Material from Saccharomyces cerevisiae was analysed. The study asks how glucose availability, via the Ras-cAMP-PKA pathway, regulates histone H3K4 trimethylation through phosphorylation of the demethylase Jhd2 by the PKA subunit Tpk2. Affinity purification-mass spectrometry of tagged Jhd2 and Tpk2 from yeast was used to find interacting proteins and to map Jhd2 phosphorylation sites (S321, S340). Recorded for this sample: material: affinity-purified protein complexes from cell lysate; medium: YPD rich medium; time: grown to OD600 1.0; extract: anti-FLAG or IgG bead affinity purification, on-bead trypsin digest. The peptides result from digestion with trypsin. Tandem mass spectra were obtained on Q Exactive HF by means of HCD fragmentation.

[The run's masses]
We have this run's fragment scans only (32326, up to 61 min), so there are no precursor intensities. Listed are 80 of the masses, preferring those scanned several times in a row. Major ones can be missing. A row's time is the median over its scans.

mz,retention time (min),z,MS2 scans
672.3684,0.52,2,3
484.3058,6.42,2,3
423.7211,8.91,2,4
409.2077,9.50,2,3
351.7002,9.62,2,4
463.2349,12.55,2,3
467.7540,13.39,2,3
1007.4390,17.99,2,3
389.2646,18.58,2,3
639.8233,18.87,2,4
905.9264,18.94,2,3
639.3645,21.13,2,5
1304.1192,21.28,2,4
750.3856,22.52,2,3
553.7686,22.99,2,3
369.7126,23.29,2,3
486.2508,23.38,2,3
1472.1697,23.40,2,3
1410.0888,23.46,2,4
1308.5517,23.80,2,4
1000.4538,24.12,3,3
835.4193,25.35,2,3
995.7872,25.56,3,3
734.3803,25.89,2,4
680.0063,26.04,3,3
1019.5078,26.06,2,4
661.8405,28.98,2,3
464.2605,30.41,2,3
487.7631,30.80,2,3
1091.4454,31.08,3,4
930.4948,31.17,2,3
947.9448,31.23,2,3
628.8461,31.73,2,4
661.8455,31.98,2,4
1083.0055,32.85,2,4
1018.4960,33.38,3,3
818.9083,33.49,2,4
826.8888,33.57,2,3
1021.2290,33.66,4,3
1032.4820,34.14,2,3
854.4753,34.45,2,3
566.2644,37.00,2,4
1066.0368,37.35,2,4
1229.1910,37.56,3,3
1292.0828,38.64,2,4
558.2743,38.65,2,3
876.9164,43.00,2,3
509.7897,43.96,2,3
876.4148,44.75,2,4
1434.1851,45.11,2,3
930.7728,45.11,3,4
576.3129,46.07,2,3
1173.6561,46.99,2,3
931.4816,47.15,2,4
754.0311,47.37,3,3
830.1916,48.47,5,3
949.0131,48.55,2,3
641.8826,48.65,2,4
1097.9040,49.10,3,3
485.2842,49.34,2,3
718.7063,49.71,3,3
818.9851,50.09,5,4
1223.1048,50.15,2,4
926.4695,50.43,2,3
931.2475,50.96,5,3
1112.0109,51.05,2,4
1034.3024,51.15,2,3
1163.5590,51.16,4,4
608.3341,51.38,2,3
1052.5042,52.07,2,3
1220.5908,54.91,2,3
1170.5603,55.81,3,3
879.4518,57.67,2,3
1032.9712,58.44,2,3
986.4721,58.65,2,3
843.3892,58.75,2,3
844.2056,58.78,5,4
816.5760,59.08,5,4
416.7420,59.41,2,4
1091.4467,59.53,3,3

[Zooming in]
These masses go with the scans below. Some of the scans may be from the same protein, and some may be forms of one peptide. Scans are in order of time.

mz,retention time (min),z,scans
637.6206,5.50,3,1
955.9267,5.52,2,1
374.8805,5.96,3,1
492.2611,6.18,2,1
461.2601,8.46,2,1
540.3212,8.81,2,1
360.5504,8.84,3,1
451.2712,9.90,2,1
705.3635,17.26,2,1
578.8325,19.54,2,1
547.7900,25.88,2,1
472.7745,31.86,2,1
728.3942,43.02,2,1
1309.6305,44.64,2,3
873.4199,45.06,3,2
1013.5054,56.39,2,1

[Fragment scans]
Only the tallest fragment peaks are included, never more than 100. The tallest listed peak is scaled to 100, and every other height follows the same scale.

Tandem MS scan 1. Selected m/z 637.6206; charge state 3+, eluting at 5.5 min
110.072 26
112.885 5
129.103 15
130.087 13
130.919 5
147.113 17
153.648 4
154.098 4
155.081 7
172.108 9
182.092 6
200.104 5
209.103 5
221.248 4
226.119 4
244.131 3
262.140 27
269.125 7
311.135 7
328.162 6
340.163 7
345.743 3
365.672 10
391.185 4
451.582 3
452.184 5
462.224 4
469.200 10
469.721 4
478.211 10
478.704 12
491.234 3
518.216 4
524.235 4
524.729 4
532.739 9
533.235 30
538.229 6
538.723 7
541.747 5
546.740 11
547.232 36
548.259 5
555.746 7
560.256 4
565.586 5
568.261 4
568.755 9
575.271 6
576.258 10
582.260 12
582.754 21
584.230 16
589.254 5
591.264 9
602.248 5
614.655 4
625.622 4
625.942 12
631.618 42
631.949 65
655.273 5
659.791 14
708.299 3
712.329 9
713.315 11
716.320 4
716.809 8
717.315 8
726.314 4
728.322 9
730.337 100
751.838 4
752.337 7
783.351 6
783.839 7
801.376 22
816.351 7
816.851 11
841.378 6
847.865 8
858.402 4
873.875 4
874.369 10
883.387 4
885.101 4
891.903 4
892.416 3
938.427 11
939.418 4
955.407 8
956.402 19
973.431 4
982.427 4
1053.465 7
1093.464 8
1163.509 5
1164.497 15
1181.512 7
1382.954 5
Possible sequences:
- QAQQHHQDHAPGNAEDK | almost certain
Source protein: Transcription elongation factor S-II (DST1, P07273)
Explained peaks: 110.07 [imm. H] | 129.10 [y1-H2O+] | 130.09 [y1-NH3+] | 147.11 [y1+] | 155.08 [PG internal] | 172.11 [a2+] | 182.09 [b2-H2O+] | 200.10 [b2+] | 209.10 [HA internal] | 226.12 [APG internal] | 244.13 [y2-H2O+] | 262.14 [y2+] | 269.13 [PGN internal] | 311.14 [b3-NH3+] | 328.16 [b3+] | 340.16 [APGN internal] | 365.67 [b6++] | 391.19 [y3+] | 462.22 [y4+] | 469.72 [y9++] | 478.21 [b8-H2O++] | 478.70 [b8-NH3++] | 546.74 [b9-H2O++] | 547.23 [b9-NH3++] | 555.75 [b9++] | 575.27 [b5-H2O+] | 576.26 [y5+] | 582.26 [b10-H2O++] | 582.75 [b10-NH3++] | 584.23 [PGNAED internal] | 591.26 [b10++] | 631.62 [precursor-H2O+++] | 631.95 [precursor-NH3+++] | 659.79 [y12++] | 712.33 [b6-H2O+] | 713.32 [b6-NH3+] | 716.32 [b13-H2O++] | 716.81 [b13-NH3++] | 717.32 [b13-NH3++ isotope] | 728.32 [y13++] | 730.34 [b6+] | 751.84 [b14-H2O++] | 752.34 [b14-NH3++] | 783.35 [y8-H2O+] | 783.84 [y14-NH3++] | 801.38 [y8+] | 816.35 [b15-H2O++] | 816.85 [b15-NH3++] | 841.38 [b7-NH3+] | 847.87 [y15-NH3++] | 858.40 [b7+] | 873.88 [b16-H2O++] | 874.37 [b16-NH3++] | 883.39 [y16-NH3++] | 891.90 [y16++] | 938.43 [y9+] | 955.41 [b8-H2O+] | 956.40 [b8-NH3+] | 973.43 [b8+] | 1053.47 [y10+] | 1093.46 [b9-NH3+] | 1163.51 [b10-H2O+] | 1164.50 [b10-NH3+] | 1181.51 [b10+]

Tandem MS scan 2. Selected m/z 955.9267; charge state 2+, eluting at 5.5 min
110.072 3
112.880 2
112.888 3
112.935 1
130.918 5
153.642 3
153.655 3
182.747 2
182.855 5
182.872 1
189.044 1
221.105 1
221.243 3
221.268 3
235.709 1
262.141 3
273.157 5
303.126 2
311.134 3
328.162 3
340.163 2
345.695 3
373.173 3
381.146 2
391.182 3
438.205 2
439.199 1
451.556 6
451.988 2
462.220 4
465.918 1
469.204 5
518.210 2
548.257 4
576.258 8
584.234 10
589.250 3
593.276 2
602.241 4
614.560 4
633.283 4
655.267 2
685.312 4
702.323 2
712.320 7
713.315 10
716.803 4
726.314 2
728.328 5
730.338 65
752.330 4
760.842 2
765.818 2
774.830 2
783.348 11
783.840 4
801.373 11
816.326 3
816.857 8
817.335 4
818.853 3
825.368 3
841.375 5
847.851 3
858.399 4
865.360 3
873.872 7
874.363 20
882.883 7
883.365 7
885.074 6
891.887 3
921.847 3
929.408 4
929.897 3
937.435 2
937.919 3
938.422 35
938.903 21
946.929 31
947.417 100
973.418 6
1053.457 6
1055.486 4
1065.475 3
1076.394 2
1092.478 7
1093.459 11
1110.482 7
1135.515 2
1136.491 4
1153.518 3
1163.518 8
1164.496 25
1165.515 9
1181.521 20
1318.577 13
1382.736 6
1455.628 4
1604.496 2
The same neutral mass as scan 1, in a different charge state and at about the same time. Recurring here: scan 1's y3+, y4+, y5+, y8+, y9+, y10+, y13++ and y16++.
Possible sequences:
- QAQQHHQDHAPGNAEDK | almost certain
Source protein: Transcription elongation factor S-II (DST1, P07273)
Explained peaks: 110.07 [imm. H] | 262.14 [y2+] | 311.13 [b3-NH3+] | 328.16 [b3+] | 340.16 [APGN internal] | 373.17 [y3-H2O+] | 391.18 [y3+] | 438.21 [b4-H2O+] | 439.20 [b4-NH3+] | 462.22 [y4+] | 469.20 [PGNAE internal] | 518.21 [HHQD internal] | 576.26 [y5+] | 584.23 [PGNAED internal] | 593.28 [b5+] | 633.28 [y6+] | 712.32 [b6-H2O+] | 713.32 [b6-NH3+] | 716.80 [b13-NH3++] | 728.33 [y13++] | 730.34 [b6+] | 752.33 [b14-NH3++] | 760.84 [b14++] | 783.84 [y14-NH3++] | 801.37 [y8+] | 816.86 [b15-NH3++] | 825.37 [b15++] | 841.38 [b7-NH3+] | 858.40 [b7+] | 873.87 [b16-H2O++] | 874.36 [b16-NH3++] | 882.88 [b16++] | 891.89 [y16++] | 938.42 [y9+] | 946.93 [precursor-H2O++] | 947.42 [precursor-NH3++] | 973.42 [b8+] | 1053.46 [y10+] | 1092.48 [b9-H2O+] | 1093.46 [b9-NH3+] | 1110.48 [b9+] | 1153.52 [a10+] | 1163.52 [b10-H2O+] | 1164.50 [b10-NH3+] | 1181.52 [b10+] | 1318.58 [y12+] | 1455.63 [y13+]

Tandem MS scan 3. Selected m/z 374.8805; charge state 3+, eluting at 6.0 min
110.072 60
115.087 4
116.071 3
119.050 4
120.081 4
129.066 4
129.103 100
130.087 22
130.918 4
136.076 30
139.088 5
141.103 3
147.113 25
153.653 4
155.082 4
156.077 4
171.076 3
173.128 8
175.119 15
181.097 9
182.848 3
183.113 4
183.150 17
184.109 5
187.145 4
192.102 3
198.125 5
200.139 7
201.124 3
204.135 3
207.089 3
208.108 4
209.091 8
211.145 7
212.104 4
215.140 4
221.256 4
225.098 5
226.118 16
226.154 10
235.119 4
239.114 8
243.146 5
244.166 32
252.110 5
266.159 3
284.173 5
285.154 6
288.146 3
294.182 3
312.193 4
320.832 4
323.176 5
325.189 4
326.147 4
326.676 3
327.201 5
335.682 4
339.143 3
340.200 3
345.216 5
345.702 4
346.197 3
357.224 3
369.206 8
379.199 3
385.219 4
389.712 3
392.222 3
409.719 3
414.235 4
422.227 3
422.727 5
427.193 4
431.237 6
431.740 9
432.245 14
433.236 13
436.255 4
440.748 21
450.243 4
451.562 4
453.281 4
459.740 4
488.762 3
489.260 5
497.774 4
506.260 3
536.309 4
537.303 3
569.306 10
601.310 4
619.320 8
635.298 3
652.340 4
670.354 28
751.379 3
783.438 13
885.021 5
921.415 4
Possible sequences:
- KNPLTHSTPK | almost certain
Source protein: Large ribosomal subunit protein eL8B (RPL8B, P29453)
Explained peaks: 110.07 [imm. H] | 129.10 [y1-H2O+] | 130.09 [y1-NH3+] | 147.11 [y1+] | 183.15 [PL-CO internal] | 184.11 [NP-CO internal] | 187.15 [LT-CO internal] | 207.09 [HS-H2O internal] | 211.15 [PL internal] | 212.10 [NP internal] | 215.14 [LT internal] | 225.10 [HS internal] | 226.12 [b2-NH3+] | 226.15 [y2-H2O+] | 239.11 [TH internal] | 243.15 [b2+] | 244.17 [y2+] | 285.15 [y5++] | 294.18 [PLT-H2O internal] | 312.19 [PLT internal] | 323.18 [b3-NH3+] | 325.19 [NPL internal] | 326.15 [THS internal] | 326.68 [y6-H2O++] | 327.20 [y3-H2O+] | 335.68 [y6++] | 340.20 [b3+] | 345.22 [y3+] | 346.20 [b6++] | 369.21 [precursor-NH3+++] | 389.71 [b7++] | 392.22 [y7++] | 414.24 [y4-H2O+] | 427.19 [THST internal] | 431.24 [b8-H2O++] | 431.74 [y8-H2O++] | 432.25 [y4+] | 436.26 [b4-NH3+] | 440.75 [y8++] | 453.28 [b4+] | 488.76 [b9++] | 489.26 [y9-NH3++] | 497.77 [y9++] | 536.31 [b5-H2O+] | 537.30 [b5-NH3+] | 569.31 [y5+] | 652.34 [y6-H2O+] | 670.35 [y6+] | 783.44 [y7+]

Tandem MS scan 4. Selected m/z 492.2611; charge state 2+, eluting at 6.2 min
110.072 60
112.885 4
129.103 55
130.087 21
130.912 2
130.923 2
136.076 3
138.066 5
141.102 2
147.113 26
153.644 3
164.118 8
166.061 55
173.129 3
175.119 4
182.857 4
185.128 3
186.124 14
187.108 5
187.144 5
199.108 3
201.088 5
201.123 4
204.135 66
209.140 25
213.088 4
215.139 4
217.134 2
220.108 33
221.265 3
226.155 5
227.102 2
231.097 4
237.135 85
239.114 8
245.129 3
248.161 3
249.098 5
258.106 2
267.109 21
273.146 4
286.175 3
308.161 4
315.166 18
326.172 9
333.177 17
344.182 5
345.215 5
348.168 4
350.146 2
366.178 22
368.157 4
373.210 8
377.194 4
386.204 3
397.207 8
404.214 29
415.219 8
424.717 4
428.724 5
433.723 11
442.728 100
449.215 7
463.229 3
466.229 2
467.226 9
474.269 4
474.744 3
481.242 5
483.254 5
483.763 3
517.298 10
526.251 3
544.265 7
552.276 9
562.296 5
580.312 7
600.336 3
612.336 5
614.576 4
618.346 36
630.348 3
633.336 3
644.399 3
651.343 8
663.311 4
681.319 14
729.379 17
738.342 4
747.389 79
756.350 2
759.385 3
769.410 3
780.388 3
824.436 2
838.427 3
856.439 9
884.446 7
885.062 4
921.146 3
Possible sequences:
- VHETIAEGK | almost certain
Source protein: Isocitrate dehydrogenase [NAD] subunit 1, mitochondrial (IDH1, P28834)
Explained peaks: 110.07 [imm. H] | 129.10 [y1-H2O+] | 130.09 [y1-NH3+] | 147.11 [y1+] | 185.13 [IA internal] | 186.12 [y2-H2O+] | 187.11 [y2-NH3+] | 187.14 [TI-CO internal] | 201.09 [AE internal] | 204.14 [y2+] | 209.14 [a2+] | 213.09 [ET-H2O internal] | 215.14 [TI internal] | 231.10 [ET internal] | 237.14 [b2+] | 239.11 [HE-CO internal] | 249.10 [HE-H2O internal] | 258.11 [AEG internal] | 267.11 [HE internal] | 286.18 [TIA internal] | 315.17 [y3-H2O+] | 326.17 [ETI-H2O internal] | 333.18 [y3+] | 344.18 [ETI internal] | 348.17 [b3-H2O+] | 350.15 [HET-H2O internal] | 366.18 [b3+] | 368.16 [HET internal] | 386.20 [y4-H2O+] | 404.21 [y4+] | 415.22 [ETIA internal] | 433.72 [y8-H2O++] | 442.73 [y8++] | 449.22 [b4-H2O+] | 467.23 [b4+] | 481.24 [HETI internal] | 483.25 [precursor-H2O++] | 517.30 [y5+] | 562.30 [b5-H2O+] | 580.31 [b5+] | 600.34 [y6-H2O+] | 618.35 [y6+] | 633.34 [b6-H2O+] | 651.34 [b6+] | 729.38 [y7-H2O+] | 747.39 [y7+] | 780.39 [b7+] | 884.45 [y8+]

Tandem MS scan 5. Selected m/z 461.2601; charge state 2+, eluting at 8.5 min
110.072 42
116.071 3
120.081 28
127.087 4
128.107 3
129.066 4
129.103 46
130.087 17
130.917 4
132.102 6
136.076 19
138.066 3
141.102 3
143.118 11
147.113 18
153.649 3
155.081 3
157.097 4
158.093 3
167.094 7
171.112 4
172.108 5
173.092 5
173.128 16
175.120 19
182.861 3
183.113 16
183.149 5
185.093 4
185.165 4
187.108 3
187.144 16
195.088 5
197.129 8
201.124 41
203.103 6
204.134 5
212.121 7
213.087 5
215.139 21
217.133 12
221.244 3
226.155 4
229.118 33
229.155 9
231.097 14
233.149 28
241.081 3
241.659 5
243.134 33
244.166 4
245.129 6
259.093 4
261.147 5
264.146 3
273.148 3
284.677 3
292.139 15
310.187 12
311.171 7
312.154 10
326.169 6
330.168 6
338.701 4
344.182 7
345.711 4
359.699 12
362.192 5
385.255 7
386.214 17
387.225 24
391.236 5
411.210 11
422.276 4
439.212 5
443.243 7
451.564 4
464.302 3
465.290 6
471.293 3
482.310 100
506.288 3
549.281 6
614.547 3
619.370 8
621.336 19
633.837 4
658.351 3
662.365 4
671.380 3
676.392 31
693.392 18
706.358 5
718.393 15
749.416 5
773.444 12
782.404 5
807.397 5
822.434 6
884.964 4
Possible sequences:
- FPGHPPLR with an M+1 precursor | almost certain
Source protein: ADP-ribosylation factor-binding protein GGA2 (GGA2, P38817)
Explained peaks: 110.07 [imm. H] | 120.08 [imm. F] | 158.09 [y1-NH3+] | 175.12 [y1+] | 217.13 [a2+] | 241.66 [y4++] | 245.13 [b2+] | 292.14 [PGH internal] | 310.19 [y5++] | 338.70 [y6++] | 385.26 [y3+] | 387.23 [y7++] | 439.21 [b4+] | 464.30 [y4-H2O+] | 465.29 [y4-NH3+] | 482.31 [y4+] | 619.37 [y5+] | 676.39 [y6+] | 773.44 [y7+]

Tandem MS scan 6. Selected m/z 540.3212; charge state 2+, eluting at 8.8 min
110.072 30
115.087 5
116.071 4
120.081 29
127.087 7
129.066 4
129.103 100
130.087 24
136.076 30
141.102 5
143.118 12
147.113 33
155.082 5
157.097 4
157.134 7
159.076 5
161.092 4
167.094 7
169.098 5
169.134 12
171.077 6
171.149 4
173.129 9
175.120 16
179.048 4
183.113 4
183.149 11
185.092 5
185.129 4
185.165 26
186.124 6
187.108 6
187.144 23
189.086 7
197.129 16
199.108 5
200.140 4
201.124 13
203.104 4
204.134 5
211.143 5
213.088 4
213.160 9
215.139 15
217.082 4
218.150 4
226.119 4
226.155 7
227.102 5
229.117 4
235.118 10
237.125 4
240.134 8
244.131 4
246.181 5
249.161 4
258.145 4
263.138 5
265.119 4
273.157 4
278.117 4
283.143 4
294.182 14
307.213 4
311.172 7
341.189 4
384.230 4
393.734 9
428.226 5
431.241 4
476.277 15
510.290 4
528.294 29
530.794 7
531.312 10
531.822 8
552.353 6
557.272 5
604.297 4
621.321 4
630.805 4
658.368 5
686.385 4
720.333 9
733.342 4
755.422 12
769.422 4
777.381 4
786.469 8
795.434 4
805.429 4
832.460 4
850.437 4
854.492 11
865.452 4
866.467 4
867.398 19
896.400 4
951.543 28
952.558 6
Possible sequences:
- KPVNIPHFK | almost certain
Source protein: Zinc finger chaperone ZPR1 (ZPR1, P53303)
Explained peaks: 110.07 [imm. H] | 120.08 [imm. F] | 129.10 [y1-H2O+] | 130.09 [y1-NH3+] | 147.11 [y1+] | 226.16 [b2+] | 294.18 [y2+] | 307.21 [b3-H2O+] | 311.17 [PVN internal] | 393.73 [b7++] | 431.24 [y3+] | 476.28 [y8++] | 528.29 [y4+] | 531.31 [precursor-H2O++] | 552.35 [b5+] | 658.37 [PVNIPH internal] | 755.42 [y6+] | 786.47 [b7+] | 854.49 [y7+] | 951.54 [y8+]

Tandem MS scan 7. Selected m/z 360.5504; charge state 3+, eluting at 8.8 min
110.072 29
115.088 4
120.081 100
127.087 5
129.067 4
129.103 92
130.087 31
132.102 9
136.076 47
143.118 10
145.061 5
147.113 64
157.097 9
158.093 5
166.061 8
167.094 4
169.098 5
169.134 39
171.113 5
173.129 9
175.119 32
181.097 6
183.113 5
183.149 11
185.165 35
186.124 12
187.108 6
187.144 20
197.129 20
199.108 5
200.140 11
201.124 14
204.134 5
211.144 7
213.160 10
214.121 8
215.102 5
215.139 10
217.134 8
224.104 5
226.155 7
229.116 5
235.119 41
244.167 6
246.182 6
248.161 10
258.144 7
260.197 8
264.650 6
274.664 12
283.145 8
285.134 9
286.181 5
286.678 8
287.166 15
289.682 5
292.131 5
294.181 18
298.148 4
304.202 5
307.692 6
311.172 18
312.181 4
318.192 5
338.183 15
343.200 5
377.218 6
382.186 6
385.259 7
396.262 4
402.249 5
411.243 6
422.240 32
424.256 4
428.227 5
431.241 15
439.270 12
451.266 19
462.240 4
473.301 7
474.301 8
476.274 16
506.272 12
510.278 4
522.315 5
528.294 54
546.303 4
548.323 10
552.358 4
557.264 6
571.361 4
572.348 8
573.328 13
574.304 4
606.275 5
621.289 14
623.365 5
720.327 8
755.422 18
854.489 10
The same neutral mass as scan 6, at another charge and at about the same time. Recurring here: scan 6's b2+, y1+, y2+, y3+, y4+, y6+, y7+ and y8++.
Possible sequences:
- KPVNIPHFK | almost certain
Source protein: Zinc finger chaperone ZPR1 (ZPR1, P53303)
Explained peaks: 110.07 [imm. H] | 120.08 [imm. F] | 129.10 [y1-H2O+] | 130.09 [y1-NH3+] | 147.11 [y1+] | 226.16 [b2+] | 264.65 [y4++] | 294.18 [y2+] | 311.17 [PVN internal] | 382.19 [PHF internal] | 422.24 [b4-NH3+] | 424.26 [PVNI internal] | 431.24 [y3+] | 439.27 [b4+] | 476.27 [y8++] | 528.29 [y4+] | 755.42 [y6+] | 854.49 [y7+]

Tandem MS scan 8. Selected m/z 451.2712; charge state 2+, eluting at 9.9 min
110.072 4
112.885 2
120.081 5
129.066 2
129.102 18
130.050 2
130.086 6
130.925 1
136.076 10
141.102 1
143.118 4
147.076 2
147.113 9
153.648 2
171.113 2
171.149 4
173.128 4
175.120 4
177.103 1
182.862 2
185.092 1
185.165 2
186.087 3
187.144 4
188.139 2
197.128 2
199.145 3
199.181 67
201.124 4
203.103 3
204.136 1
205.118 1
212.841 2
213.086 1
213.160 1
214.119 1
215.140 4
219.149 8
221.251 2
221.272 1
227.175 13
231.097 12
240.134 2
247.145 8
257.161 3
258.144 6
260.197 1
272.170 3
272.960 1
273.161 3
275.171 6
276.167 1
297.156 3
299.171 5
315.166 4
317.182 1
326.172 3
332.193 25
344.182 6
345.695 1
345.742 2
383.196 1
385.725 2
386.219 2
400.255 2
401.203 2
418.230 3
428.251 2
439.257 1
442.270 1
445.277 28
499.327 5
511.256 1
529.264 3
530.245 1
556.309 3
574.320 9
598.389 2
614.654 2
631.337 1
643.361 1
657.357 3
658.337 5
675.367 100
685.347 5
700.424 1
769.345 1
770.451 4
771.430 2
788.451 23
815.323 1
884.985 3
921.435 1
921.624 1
Possible sequences:
- IITEIGQK | almost certain
Source protein: Isocitrate dehydrogenase [NAD] subunit 1, mitochondrial (IDH1, P28834)
Explained peaks: 129.10 [y1-H2O+] | 130.09 [y1-NH3+] | 143.12 [IG-CO internal] | 147.11 [y1+] | 171.11 [IG internal] | 186.09 [GQ internal] | 187.14 [IT-CO internal] | 197.13 [IT-H2O internal] | 199.18 [a2+] | 203.10 [TE-CO internal] | 213.09 [TE-H2O internal] | 215.14 [IT internal] | 227.18 [b2+] | 231.10 [TE internal] | 257.16 [y2-H2O+] | 258.14 [y2-NH3+] | 275.17 [y2+] | 299.17 [IGQ internal] | 315.17 [y3-NH3+] | 326.17 [ITE-H2O internal] | 332.19 [y3+] | 344.18 [ITE internal] | 385.73 [y7-H2O++] | 386.22 [y7-NH3++] | 401.20 [TEIG internal] | 428.25 [y4-NH3+] | 439.26 [b4-H2O+] | 442.27 [precursor-H2O++] | 445.28 [y4+] | 556.31 [y5-H2O+] | 574.32 [y5+] | 657.36 [y6-H2O+] | 658.34 [y6-NH3+] | 675.37 [y6+] | 771.43 [y7-NH3+] | 788.45 [y7+]

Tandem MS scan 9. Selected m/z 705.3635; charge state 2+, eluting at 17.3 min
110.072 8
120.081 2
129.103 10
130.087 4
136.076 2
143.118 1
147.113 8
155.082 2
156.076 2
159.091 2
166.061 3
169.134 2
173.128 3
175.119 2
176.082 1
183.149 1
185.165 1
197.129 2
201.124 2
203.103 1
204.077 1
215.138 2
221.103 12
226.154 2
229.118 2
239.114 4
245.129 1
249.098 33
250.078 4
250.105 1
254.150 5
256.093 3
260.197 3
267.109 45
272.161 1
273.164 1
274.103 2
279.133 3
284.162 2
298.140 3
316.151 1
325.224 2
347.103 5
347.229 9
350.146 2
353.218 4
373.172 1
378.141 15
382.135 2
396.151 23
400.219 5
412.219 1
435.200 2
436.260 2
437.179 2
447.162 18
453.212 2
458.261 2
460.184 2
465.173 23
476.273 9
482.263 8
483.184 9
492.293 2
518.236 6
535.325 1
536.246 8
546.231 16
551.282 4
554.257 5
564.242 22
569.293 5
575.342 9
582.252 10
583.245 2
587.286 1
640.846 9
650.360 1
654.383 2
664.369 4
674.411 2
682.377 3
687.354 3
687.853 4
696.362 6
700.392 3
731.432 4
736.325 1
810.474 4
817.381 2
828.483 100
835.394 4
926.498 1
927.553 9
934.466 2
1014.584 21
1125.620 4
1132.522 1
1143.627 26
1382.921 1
Possible sequences:
- EHESVPGVVESLK | highly likely
Source protein: Isocitrate dehydrogenase [NAD] subunit 1, mitochondrial (IDH1, P28834)
Explained peaks: 110.07 [imm. H] | 129.10 [y1-H2O+] | 130.09 [y1-NH3+] | 147.11 [y1+] | 155.08 [PG internal] | 169.13 [VP-CO internal] | 173.13 [SL-CO internal] | 197.13 [VP internal] | 201.12 [SL internal] | 229.12 [VE internal] | 239.11 [a2+] | 249.10 [b2-H2O+] | 254.15 [VPG internal] | 260.20 [y2+] | 267.11 [b2+] | 284.16 [SVP internal] | 298.14 [ESV-H2O internal] | 316.15 [ESV internal] | 347.23 [y3+] | 353.22 [VPGV internal] | 378.14 [b3-H2O+] | 396.15 [b3+] | 453.21 [HESV internal] | 458.26 [y4-H2O+] | 465.17 [b4-H2O+] | 476.27 [y4+] | 482.26 [PGVVE internal] | 483.18 [b4+] | 554.26 [a5+] | 564.24 [b5-H2O+] | 569.29 [PGVVES internal] | 575.34 [y5+] | 582.25 [b5+] | 640.85 [y12++] | 674.41 [y6+] | 696.36 [precursor-H2O++] | 731.43 [y7+] | 736.33 [b7+] | 810.47 [y8-H2O+] | 817.38 [b8-H2O+] | 828.48 [y8+] | 835.39 [b8+] | 927.55 [y9+] | 934.47 [b9+] | 1014.58 [y10+] | 1125.62 [y11-H2O+] | 1132.52 [b11-H2O+] | 1143.63 [y11+]

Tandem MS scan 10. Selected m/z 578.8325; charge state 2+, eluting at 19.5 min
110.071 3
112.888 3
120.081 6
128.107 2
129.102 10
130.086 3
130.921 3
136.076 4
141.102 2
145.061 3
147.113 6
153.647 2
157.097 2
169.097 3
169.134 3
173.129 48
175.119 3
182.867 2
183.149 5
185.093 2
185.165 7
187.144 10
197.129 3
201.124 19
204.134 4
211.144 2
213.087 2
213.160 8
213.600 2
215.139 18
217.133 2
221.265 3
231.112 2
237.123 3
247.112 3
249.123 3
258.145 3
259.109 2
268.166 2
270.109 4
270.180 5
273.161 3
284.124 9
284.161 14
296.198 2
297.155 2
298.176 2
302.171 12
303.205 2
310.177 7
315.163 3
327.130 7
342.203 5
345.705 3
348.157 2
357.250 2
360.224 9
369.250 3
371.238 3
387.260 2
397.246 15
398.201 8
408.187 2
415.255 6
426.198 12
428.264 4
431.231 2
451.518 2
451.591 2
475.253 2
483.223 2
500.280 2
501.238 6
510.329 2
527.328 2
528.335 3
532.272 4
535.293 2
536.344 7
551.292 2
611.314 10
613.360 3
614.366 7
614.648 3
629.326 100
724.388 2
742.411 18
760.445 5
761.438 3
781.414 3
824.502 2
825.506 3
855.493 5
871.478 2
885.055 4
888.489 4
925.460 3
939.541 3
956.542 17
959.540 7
Possible sequences:
- TVTLIPGDGVGK | almost certain
Source protein: Isocitrate dehydrogenase [NAD] subunit 1, mitochondrial (IDH1, P28834)
Explained peaks: 129.10 [y1-H2O+] | 130.09 [y1-NH3+] | 147.11 [y1+] | 157.10 [GV internal] | 173.13 [a2+] | 183.15 [IP-CO internal] | 187.14 [TL-CO internal] | 197.13 [TL-H2O internal] | 201.12 [b2+] | 204.13 [y2+] | 211.14 [IP internal] | 215.14 [TL internal] | 268.17 [IPG internal] | 270.11 [PGD internal] | 284.16 [b3-H2O+] | 302.17 [b3+] | 303.21 [y3+] | 315.16 [y7++] | 327.13 [PGDG internal] | 360.22 [y4+] | 387.26 [a4+] | 397.25 [b4-H2O+] | 415.26 [b4+] | 426.20 [PGDGV internal] | 475.25 [y5+] | 483.22 [PGDGVG internal] | 510.33 [b5-H2O+] | 528.34 [b5+] | 532.27 [y6+] | 611.31 [y7-H2O+] | 629.33 [y7+] | 742.41 [y8+] | 855.49 [y9+] | 956.54 [y10+]

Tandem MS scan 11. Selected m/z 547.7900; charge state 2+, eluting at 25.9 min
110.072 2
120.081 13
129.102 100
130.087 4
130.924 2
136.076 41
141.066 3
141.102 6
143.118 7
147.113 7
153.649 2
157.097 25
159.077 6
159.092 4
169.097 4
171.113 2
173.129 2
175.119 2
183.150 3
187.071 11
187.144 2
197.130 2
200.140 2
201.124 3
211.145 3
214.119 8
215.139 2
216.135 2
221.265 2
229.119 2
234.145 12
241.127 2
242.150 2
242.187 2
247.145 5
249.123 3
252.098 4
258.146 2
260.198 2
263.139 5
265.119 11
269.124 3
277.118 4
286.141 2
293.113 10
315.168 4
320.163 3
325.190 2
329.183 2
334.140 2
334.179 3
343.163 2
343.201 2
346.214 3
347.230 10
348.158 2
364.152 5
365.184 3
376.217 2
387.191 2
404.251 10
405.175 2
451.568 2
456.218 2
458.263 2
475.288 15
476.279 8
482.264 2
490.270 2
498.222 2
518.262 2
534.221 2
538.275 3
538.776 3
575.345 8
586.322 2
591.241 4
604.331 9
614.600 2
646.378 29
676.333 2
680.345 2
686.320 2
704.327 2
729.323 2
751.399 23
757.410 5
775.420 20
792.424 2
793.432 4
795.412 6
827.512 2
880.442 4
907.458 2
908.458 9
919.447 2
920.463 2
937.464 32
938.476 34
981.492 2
Possible sequences:
- GVYEAVESLK | almost certain
Source protein: Isocitrate dehydrogenase [NAD] subunit 1, mitochondrial (IDH1, P28834)
Explained peaks: 129.10 [a2+] | 130.09 [y1-NH3+] | 136.08 [imm. Y] | 143.12 [AV-CO internal] | 147.11 [y1+] | 157.10 [b2+] | 171.11 [AV internal] | 173.13 [SL-CO internal] | 201.12 [SL internal] | 229.12 [VE internal] | 242.19 [y2-H2O+] | 260.20 [y2+] | 263.14 [VY internal] | 265.12 [YE-CO internal] | 293.11 [YE internal] | 320.16 [b3+] | 347.23 [y3+] | 364.15 [YEA internal] | 387.19 [AVES internal] | 458.26 [y4-H2O+] | 575.35 [y5+] | 646.38 [y6+] | 757.41 [y7-H2O+] | 775.42 [y7+] | 938.48 [y8+]

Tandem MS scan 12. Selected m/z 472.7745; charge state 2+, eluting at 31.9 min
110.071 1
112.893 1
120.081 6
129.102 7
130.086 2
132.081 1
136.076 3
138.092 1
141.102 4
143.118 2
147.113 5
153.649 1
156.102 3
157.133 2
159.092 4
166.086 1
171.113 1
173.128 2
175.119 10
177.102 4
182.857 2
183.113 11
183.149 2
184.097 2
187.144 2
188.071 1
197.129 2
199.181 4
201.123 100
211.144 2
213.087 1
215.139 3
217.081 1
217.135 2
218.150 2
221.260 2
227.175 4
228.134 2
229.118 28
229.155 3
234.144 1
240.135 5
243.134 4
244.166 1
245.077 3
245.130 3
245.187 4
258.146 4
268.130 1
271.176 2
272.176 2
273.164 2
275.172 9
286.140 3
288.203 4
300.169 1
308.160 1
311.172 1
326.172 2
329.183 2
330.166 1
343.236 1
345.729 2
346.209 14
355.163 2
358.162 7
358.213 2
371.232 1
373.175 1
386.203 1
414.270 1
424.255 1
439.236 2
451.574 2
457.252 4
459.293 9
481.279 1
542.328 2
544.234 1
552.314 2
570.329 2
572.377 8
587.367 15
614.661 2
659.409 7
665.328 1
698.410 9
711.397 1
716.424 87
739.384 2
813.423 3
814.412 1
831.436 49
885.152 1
Possible sequences:
- DLGSLIAGAK | almost certain
Source protein: Heat shock protein 78, mitochondrial (HSP78, P33416)
Explained peaks: 129.10 [y1-H2O+] | 130.09 [y1-NH3+] | 143.12 [LG-CO internal] | 147.11 [y1+] | 171.11 [LG internal] | 199.18 [LI-CO internal] | 201.12 [a2+] | 218.15 [y2+] | 227.18 [LI internal] | 229.12 [b2+] | 258.15 [a3+] | 268.13 [b3-H2O+] | 275.17 [y3+] | 286.14 [b3+] | 329.18 [y4-NH3+] | 346.21 [y4+] | 355.16 [b4-H2O+] | 371.23 [LGSL internal] | 373.18 [b4+] | 459.29 [y5+] | 572.38 [y6+] | 659.41 [y7+]

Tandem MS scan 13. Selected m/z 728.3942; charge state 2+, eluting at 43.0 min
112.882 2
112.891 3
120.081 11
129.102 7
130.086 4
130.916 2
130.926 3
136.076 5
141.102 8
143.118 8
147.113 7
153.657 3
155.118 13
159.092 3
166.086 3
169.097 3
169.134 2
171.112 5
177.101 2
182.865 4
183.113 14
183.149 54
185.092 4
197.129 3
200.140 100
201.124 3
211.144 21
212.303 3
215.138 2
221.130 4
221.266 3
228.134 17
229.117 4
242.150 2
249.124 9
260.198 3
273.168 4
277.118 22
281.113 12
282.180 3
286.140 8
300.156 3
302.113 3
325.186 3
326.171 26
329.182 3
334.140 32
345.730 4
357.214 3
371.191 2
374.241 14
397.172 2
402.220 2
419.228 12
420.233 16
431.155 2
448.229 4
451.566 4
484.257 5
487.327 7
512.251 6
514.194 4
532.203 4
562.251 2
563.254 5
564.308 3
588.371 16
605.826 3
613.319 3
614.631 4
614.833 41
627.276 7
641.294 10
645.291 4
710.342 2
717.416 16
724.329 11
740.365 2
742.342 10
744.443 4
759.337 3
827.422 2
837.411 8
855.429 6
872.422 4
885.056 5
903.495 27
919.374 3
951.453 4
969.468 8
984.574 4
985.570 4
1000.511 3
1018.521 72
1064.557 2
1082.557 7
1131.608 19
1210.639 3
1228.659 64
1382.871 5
Possible sequences:
- NIPIDWETINIK | almost certain
Source protein: Isocitrate dehydrogenase [NAD] subunit 1, mitochondrial (IDH1, P28834)
Explained peaks: 129.10 [y1-H2O+] | 130.09 [y1-NH3+] | 147.11 [y1+] | 159.09 [imm. W] | 183.15 [IP-CO internal] | 197.13 [TI-H2O internal] | 200.14 [a2+] | 201.12 [ID-CO internal] | 211.14 [IP internal] | 215.14 [TI internal] | 228.13 [b2+] | 229.12 [ID internal] | 260.20 [y2+] | 302.11 [DW internal] | 325.19 [b3+] | 326.17 [PID internal] | 329.18 [TIN internal] | 357.21 [y3-NH3+] | 374.24 [y3+] | 431.16 [DWE internal] | 487.33 [y4+] | 512.25 [PIDW internal] | 532.20 [DWET internal] | 588.37 [y5+] | 605.83 [y10-H2O++] | 614.83 [y10++] | 641.29 [PIDWE internal] | 717.42 [y6+] | 742.34 [PIDWET internal] | 903.50 [y7+] | 951.45 [b8-H2O+] | 969.47 [b8+] | 1000.51 [y8-H2O+] | 1018.52 [y8+] | 1082.56 [b9+] | 1131.61 [y9+] | 1210.64 [y10-H2O+] | 1228.66 [y10+]

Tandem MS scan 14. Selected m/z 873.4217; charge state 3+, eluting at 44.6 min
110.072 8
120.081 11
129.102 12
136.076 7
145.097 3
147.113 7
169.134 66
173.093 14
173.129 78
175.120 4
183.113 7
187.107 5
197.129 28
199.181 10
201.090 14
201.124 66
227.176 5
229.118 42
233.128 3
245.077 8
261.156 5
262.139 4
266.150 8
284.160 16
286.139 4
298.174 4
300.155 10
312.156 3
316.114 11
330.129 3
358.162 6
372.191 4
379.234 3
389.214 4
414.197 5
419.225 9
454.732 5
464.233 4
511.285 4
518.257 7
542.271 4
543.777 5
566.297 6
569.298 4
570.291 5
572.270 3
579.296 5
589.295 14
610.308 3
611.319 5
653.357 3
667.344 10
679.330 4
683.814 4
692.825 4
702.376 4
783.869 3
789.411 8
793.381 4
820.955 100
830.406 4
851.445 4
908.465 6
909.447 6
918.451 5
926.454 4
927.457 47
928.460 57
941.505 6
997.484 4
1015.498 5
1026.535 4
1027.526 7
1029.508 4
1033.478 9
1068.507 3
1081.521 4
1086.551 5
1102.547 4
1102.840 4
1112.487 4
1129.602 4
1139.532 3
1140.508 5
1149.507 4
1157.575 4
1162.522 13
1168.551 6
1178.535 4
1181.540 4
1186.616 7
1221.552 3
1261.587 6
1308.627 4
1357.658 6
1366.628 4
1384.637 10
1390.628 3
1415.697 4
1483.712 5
Possible sequences:
- EDLFKPVGEAAAEVEDESIAEQNK | almost certain
Source protein: Zinc finger chaperone ZPR1 (ZPR1, P53303)
Explained peaks: 120.08 [imm. F] | 129.10 [y1-H2O+] | 147.11 [y1+] | 245.08 [b2+] | 261.16 [y2+] | 358.16 [b3+] | 372.19 [y3-NH3+] | 389.21 [y3+] | 518.26 [y4+] | 543.78 [b10++] | 570.29 [b11-H2O++] | 572.27 [y5-NH3+] | 579.30 [b11++] | 589.30 [y5+] | 679.33 [b13++] | 702.38 [y6+] | 789.41 [y7+] | 793.38 [b15++] | 830.41 [y23+++] | 918.45 [y8+] | 1015.50 [b9+] | 1033.48 [y9+] | 1086.55 [b10+] | 1157.58 [b11+] | 1162.52 [y10+] | 1261.59 [y11+] | 1357.66 [b13+] | 1390.63 [y12+]

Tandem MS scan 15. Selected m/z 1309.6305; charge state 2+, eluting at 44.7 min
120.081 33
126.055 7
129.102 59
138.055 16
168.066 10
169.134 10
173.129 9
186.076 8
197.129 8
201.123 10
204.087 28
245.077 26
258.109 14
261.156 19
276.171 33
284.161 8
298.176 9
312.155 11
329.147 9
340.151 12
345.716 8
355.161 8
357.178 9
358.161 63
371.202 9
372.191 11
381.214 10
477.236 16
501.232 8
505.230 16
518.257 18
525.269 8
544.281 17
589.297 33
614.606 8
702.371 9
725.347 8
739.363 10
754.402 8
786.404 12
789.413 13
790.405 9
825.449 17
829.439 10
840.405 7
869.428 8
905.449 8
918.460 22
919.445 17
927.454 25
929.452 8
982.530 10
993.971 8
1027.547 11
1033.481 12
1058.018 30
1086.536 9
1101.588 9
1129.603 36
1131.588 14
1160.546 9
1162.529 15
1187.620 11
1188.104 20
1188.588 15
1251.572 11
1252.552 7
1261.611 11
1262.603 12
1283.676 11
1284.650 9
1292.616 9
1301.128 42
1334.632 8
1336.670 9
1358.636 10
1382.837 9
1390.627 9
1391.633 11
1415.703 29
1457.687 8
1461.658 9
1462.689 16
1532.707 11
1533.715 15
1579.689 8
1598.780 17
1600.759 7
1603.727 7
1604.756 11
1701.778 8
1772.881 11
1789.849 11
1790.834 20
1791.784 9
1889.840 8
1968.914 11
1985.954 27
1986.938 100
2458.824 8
Same neutral mass as scan 14, at another charge and at about the same time. Recurring here: that scan's y5+, y6+, y7+, y8+, y9+, y10+, y11+ and y12+.
Possible sequences:
- EDLFKPVGEAAAEVEDESIAEQNK | almost certain
Source protein: Zinc finger chaperone ZPR1 (ZPR1, P53303)
Explained peaks: 120.08 [imm. F] | 129.10 [y1-H2O+] | 245.08 [b2+] | 258.11 [GEA internal] | 261.16 [y2+] | 329.15 [AEQ internal] | 340.15 [b3-H2O+] | 357.18 [VGEA internal] | 358.16 [b3+] | 371.20 [y3-H2O+] | 372.19 [y3-NH3+] | 477.24 [a4+] | 501.23 [y4-NH3+] | 505.23 [b4+] | 518.26 [y4+] | 525.27 [PVGEAA internal] | 589.30 [y5+] | 702.37 [y6+] | 789.41 [y7+] | 829.44 [b7+] | 869.43 [b8-NH3+] | 918.46 [y8+] | 1033.48 [y9+] | 1086.54 [b10+] | 1162.53 [y10+] | 1261.61 [y11+] | 1301.13 [precursor-NH3++] | 1390.63 [y12+] | 1391.63 [y12+ isotope] | 1461.66 [y13+] | 1532.71 [y14+] | 1533.72 [y14+ isotope] | 1603.73 [y15+] | 1968.91 [y19-NH3+] | 1985.95 [y19+]

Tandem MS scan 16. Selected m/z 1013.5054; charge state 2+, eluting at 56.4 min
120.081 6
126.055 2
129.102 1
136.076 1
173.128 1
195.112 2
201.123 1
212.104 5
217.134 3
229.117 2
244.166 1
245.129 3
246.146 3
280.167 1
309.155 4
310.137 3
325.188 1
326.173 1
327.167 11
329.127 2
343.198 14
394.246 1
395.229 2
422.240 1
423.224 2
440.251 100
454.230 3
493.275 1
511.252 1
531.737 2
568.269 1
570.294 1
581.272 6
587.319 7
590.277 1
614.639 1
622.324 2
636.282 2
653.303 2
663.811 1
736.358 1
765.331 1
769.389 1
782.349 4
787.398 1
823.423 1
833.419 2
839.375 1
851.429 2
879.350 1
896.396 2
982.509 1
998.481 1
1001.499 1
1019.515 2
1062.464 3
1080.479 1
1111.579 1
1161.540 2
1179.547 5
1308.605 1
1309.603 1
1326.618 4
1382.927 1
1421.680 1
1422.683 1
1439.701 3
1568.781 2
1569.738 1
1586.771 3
Possible sequences:
- C[Carbamidomethyl]PAPNLEGGPSVFIFPPNI | almost certain
Explained peaks: 120.08 [imm. F] | 195.11 [PP internal] | 212.10 [PN internal] | 217.13 [FP-CO internal] | 229.12 [y2-NH3+] | 245.13 [FP internal] | 246.15 [y2+] | 309.16 [PPN internal] | 325.19 [y3-H2O+] | 326.17 [y3-NH3+] | 329.13 [b3+] | 343.20 [y3+] | 422.24 [y4-H2O+] | 423.22 [y4-NH3+] | 440.25 [y4+] | 454.23 [PNLE internal] | 493.28 [PAPNL internal] | 511.25 [PNLEG internal] | 568.27 [PNLEGG internal] | 570.29 [y5-NH3+] | 587.32 [y5+] | 622.32 [PAPNLE internal] | 636.28 [b6-NH3+] | 653.30 [b6+] | 765.33 [b7-NH3+] | 782.35 [b7+] | 839.38 [b8+] | 896.40 [b9+] | 1062.46 [b11-H2O+] | 1080.48 [b11+] | 1161.54 [b12-H2O+] | 1179.55 [b12+] | 1308.61 [b13-H2O+] | 1309.60 [b13-H2O+ isotope] | 1326.62 [b13+] | 1421.68 [b14-H2O+] | 1422.68 [b14-NH3+] | 1439.70 [b14+] | 1569.74 [b15-NH3+] | 1586.77 [b15+]

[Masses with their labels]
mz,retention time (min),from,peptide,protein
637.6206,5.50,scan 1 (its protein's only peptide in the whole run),QAQQHHQDHAPGNAEDK,DST1 (rests on one peptide)
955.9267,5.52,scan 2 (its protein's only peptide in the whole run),QAQQHHQDHAPGNAEDK,DST1 (rests on one peptide)
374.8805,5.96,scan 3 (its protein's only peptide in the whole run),KNPLTHSTPK,RPL8B (rests on one peptide)
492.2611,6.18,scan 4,VHETIAEGK,IDH1
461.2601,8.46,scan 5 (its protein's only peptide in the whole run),FPGHPPLR with an M+1 precursor,GGA2 (rests on one peptide)
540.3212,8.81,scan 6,KPVNIPHFK,ZPR1
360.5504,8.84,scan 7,KPVNIPHFK,ZPR1
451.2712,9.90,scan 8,IITEIGQK,IDH1
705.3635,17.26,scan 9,EHESVPGVVESLK,IDH1
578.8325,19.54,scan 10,TVTLIPGDGVGK,IDH1
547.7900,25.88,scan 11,GVYEAVESLK,IDH1
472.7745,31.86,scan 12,DLGSLIAGAK,HSP78
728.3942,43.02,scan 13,NIPIDWETINIK,IDH1
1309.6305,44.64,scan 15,EDLFKPVGEAAAEVEDESIAEQNK,ZPR1
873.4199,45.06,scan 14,EDLFKPVGEAAAEVEDESIAEQNK,ZPR1
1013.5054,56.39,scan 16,C[Carbamidomethyl]PAPNLEGGPSVFIFPPNI,-

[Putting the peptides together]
- Scans 4, 8, 9, 10, 11 and 13: 6 peptides of Isocitrate dehydrogenase [NAD] subunit 1, mitochondrial (IDH1, P28834). These scans cover residues 30-41, 55-66, 73-82, 151-163, 208-215 and 326-334 of its 360 residues.
- Scans 6, 7, 14 and 15: 2 peptides of Zinc finger chaperone ZPR1 (ZPR1, P53303). These scans cover residues 6-29 and 307-315 of its 486 residues.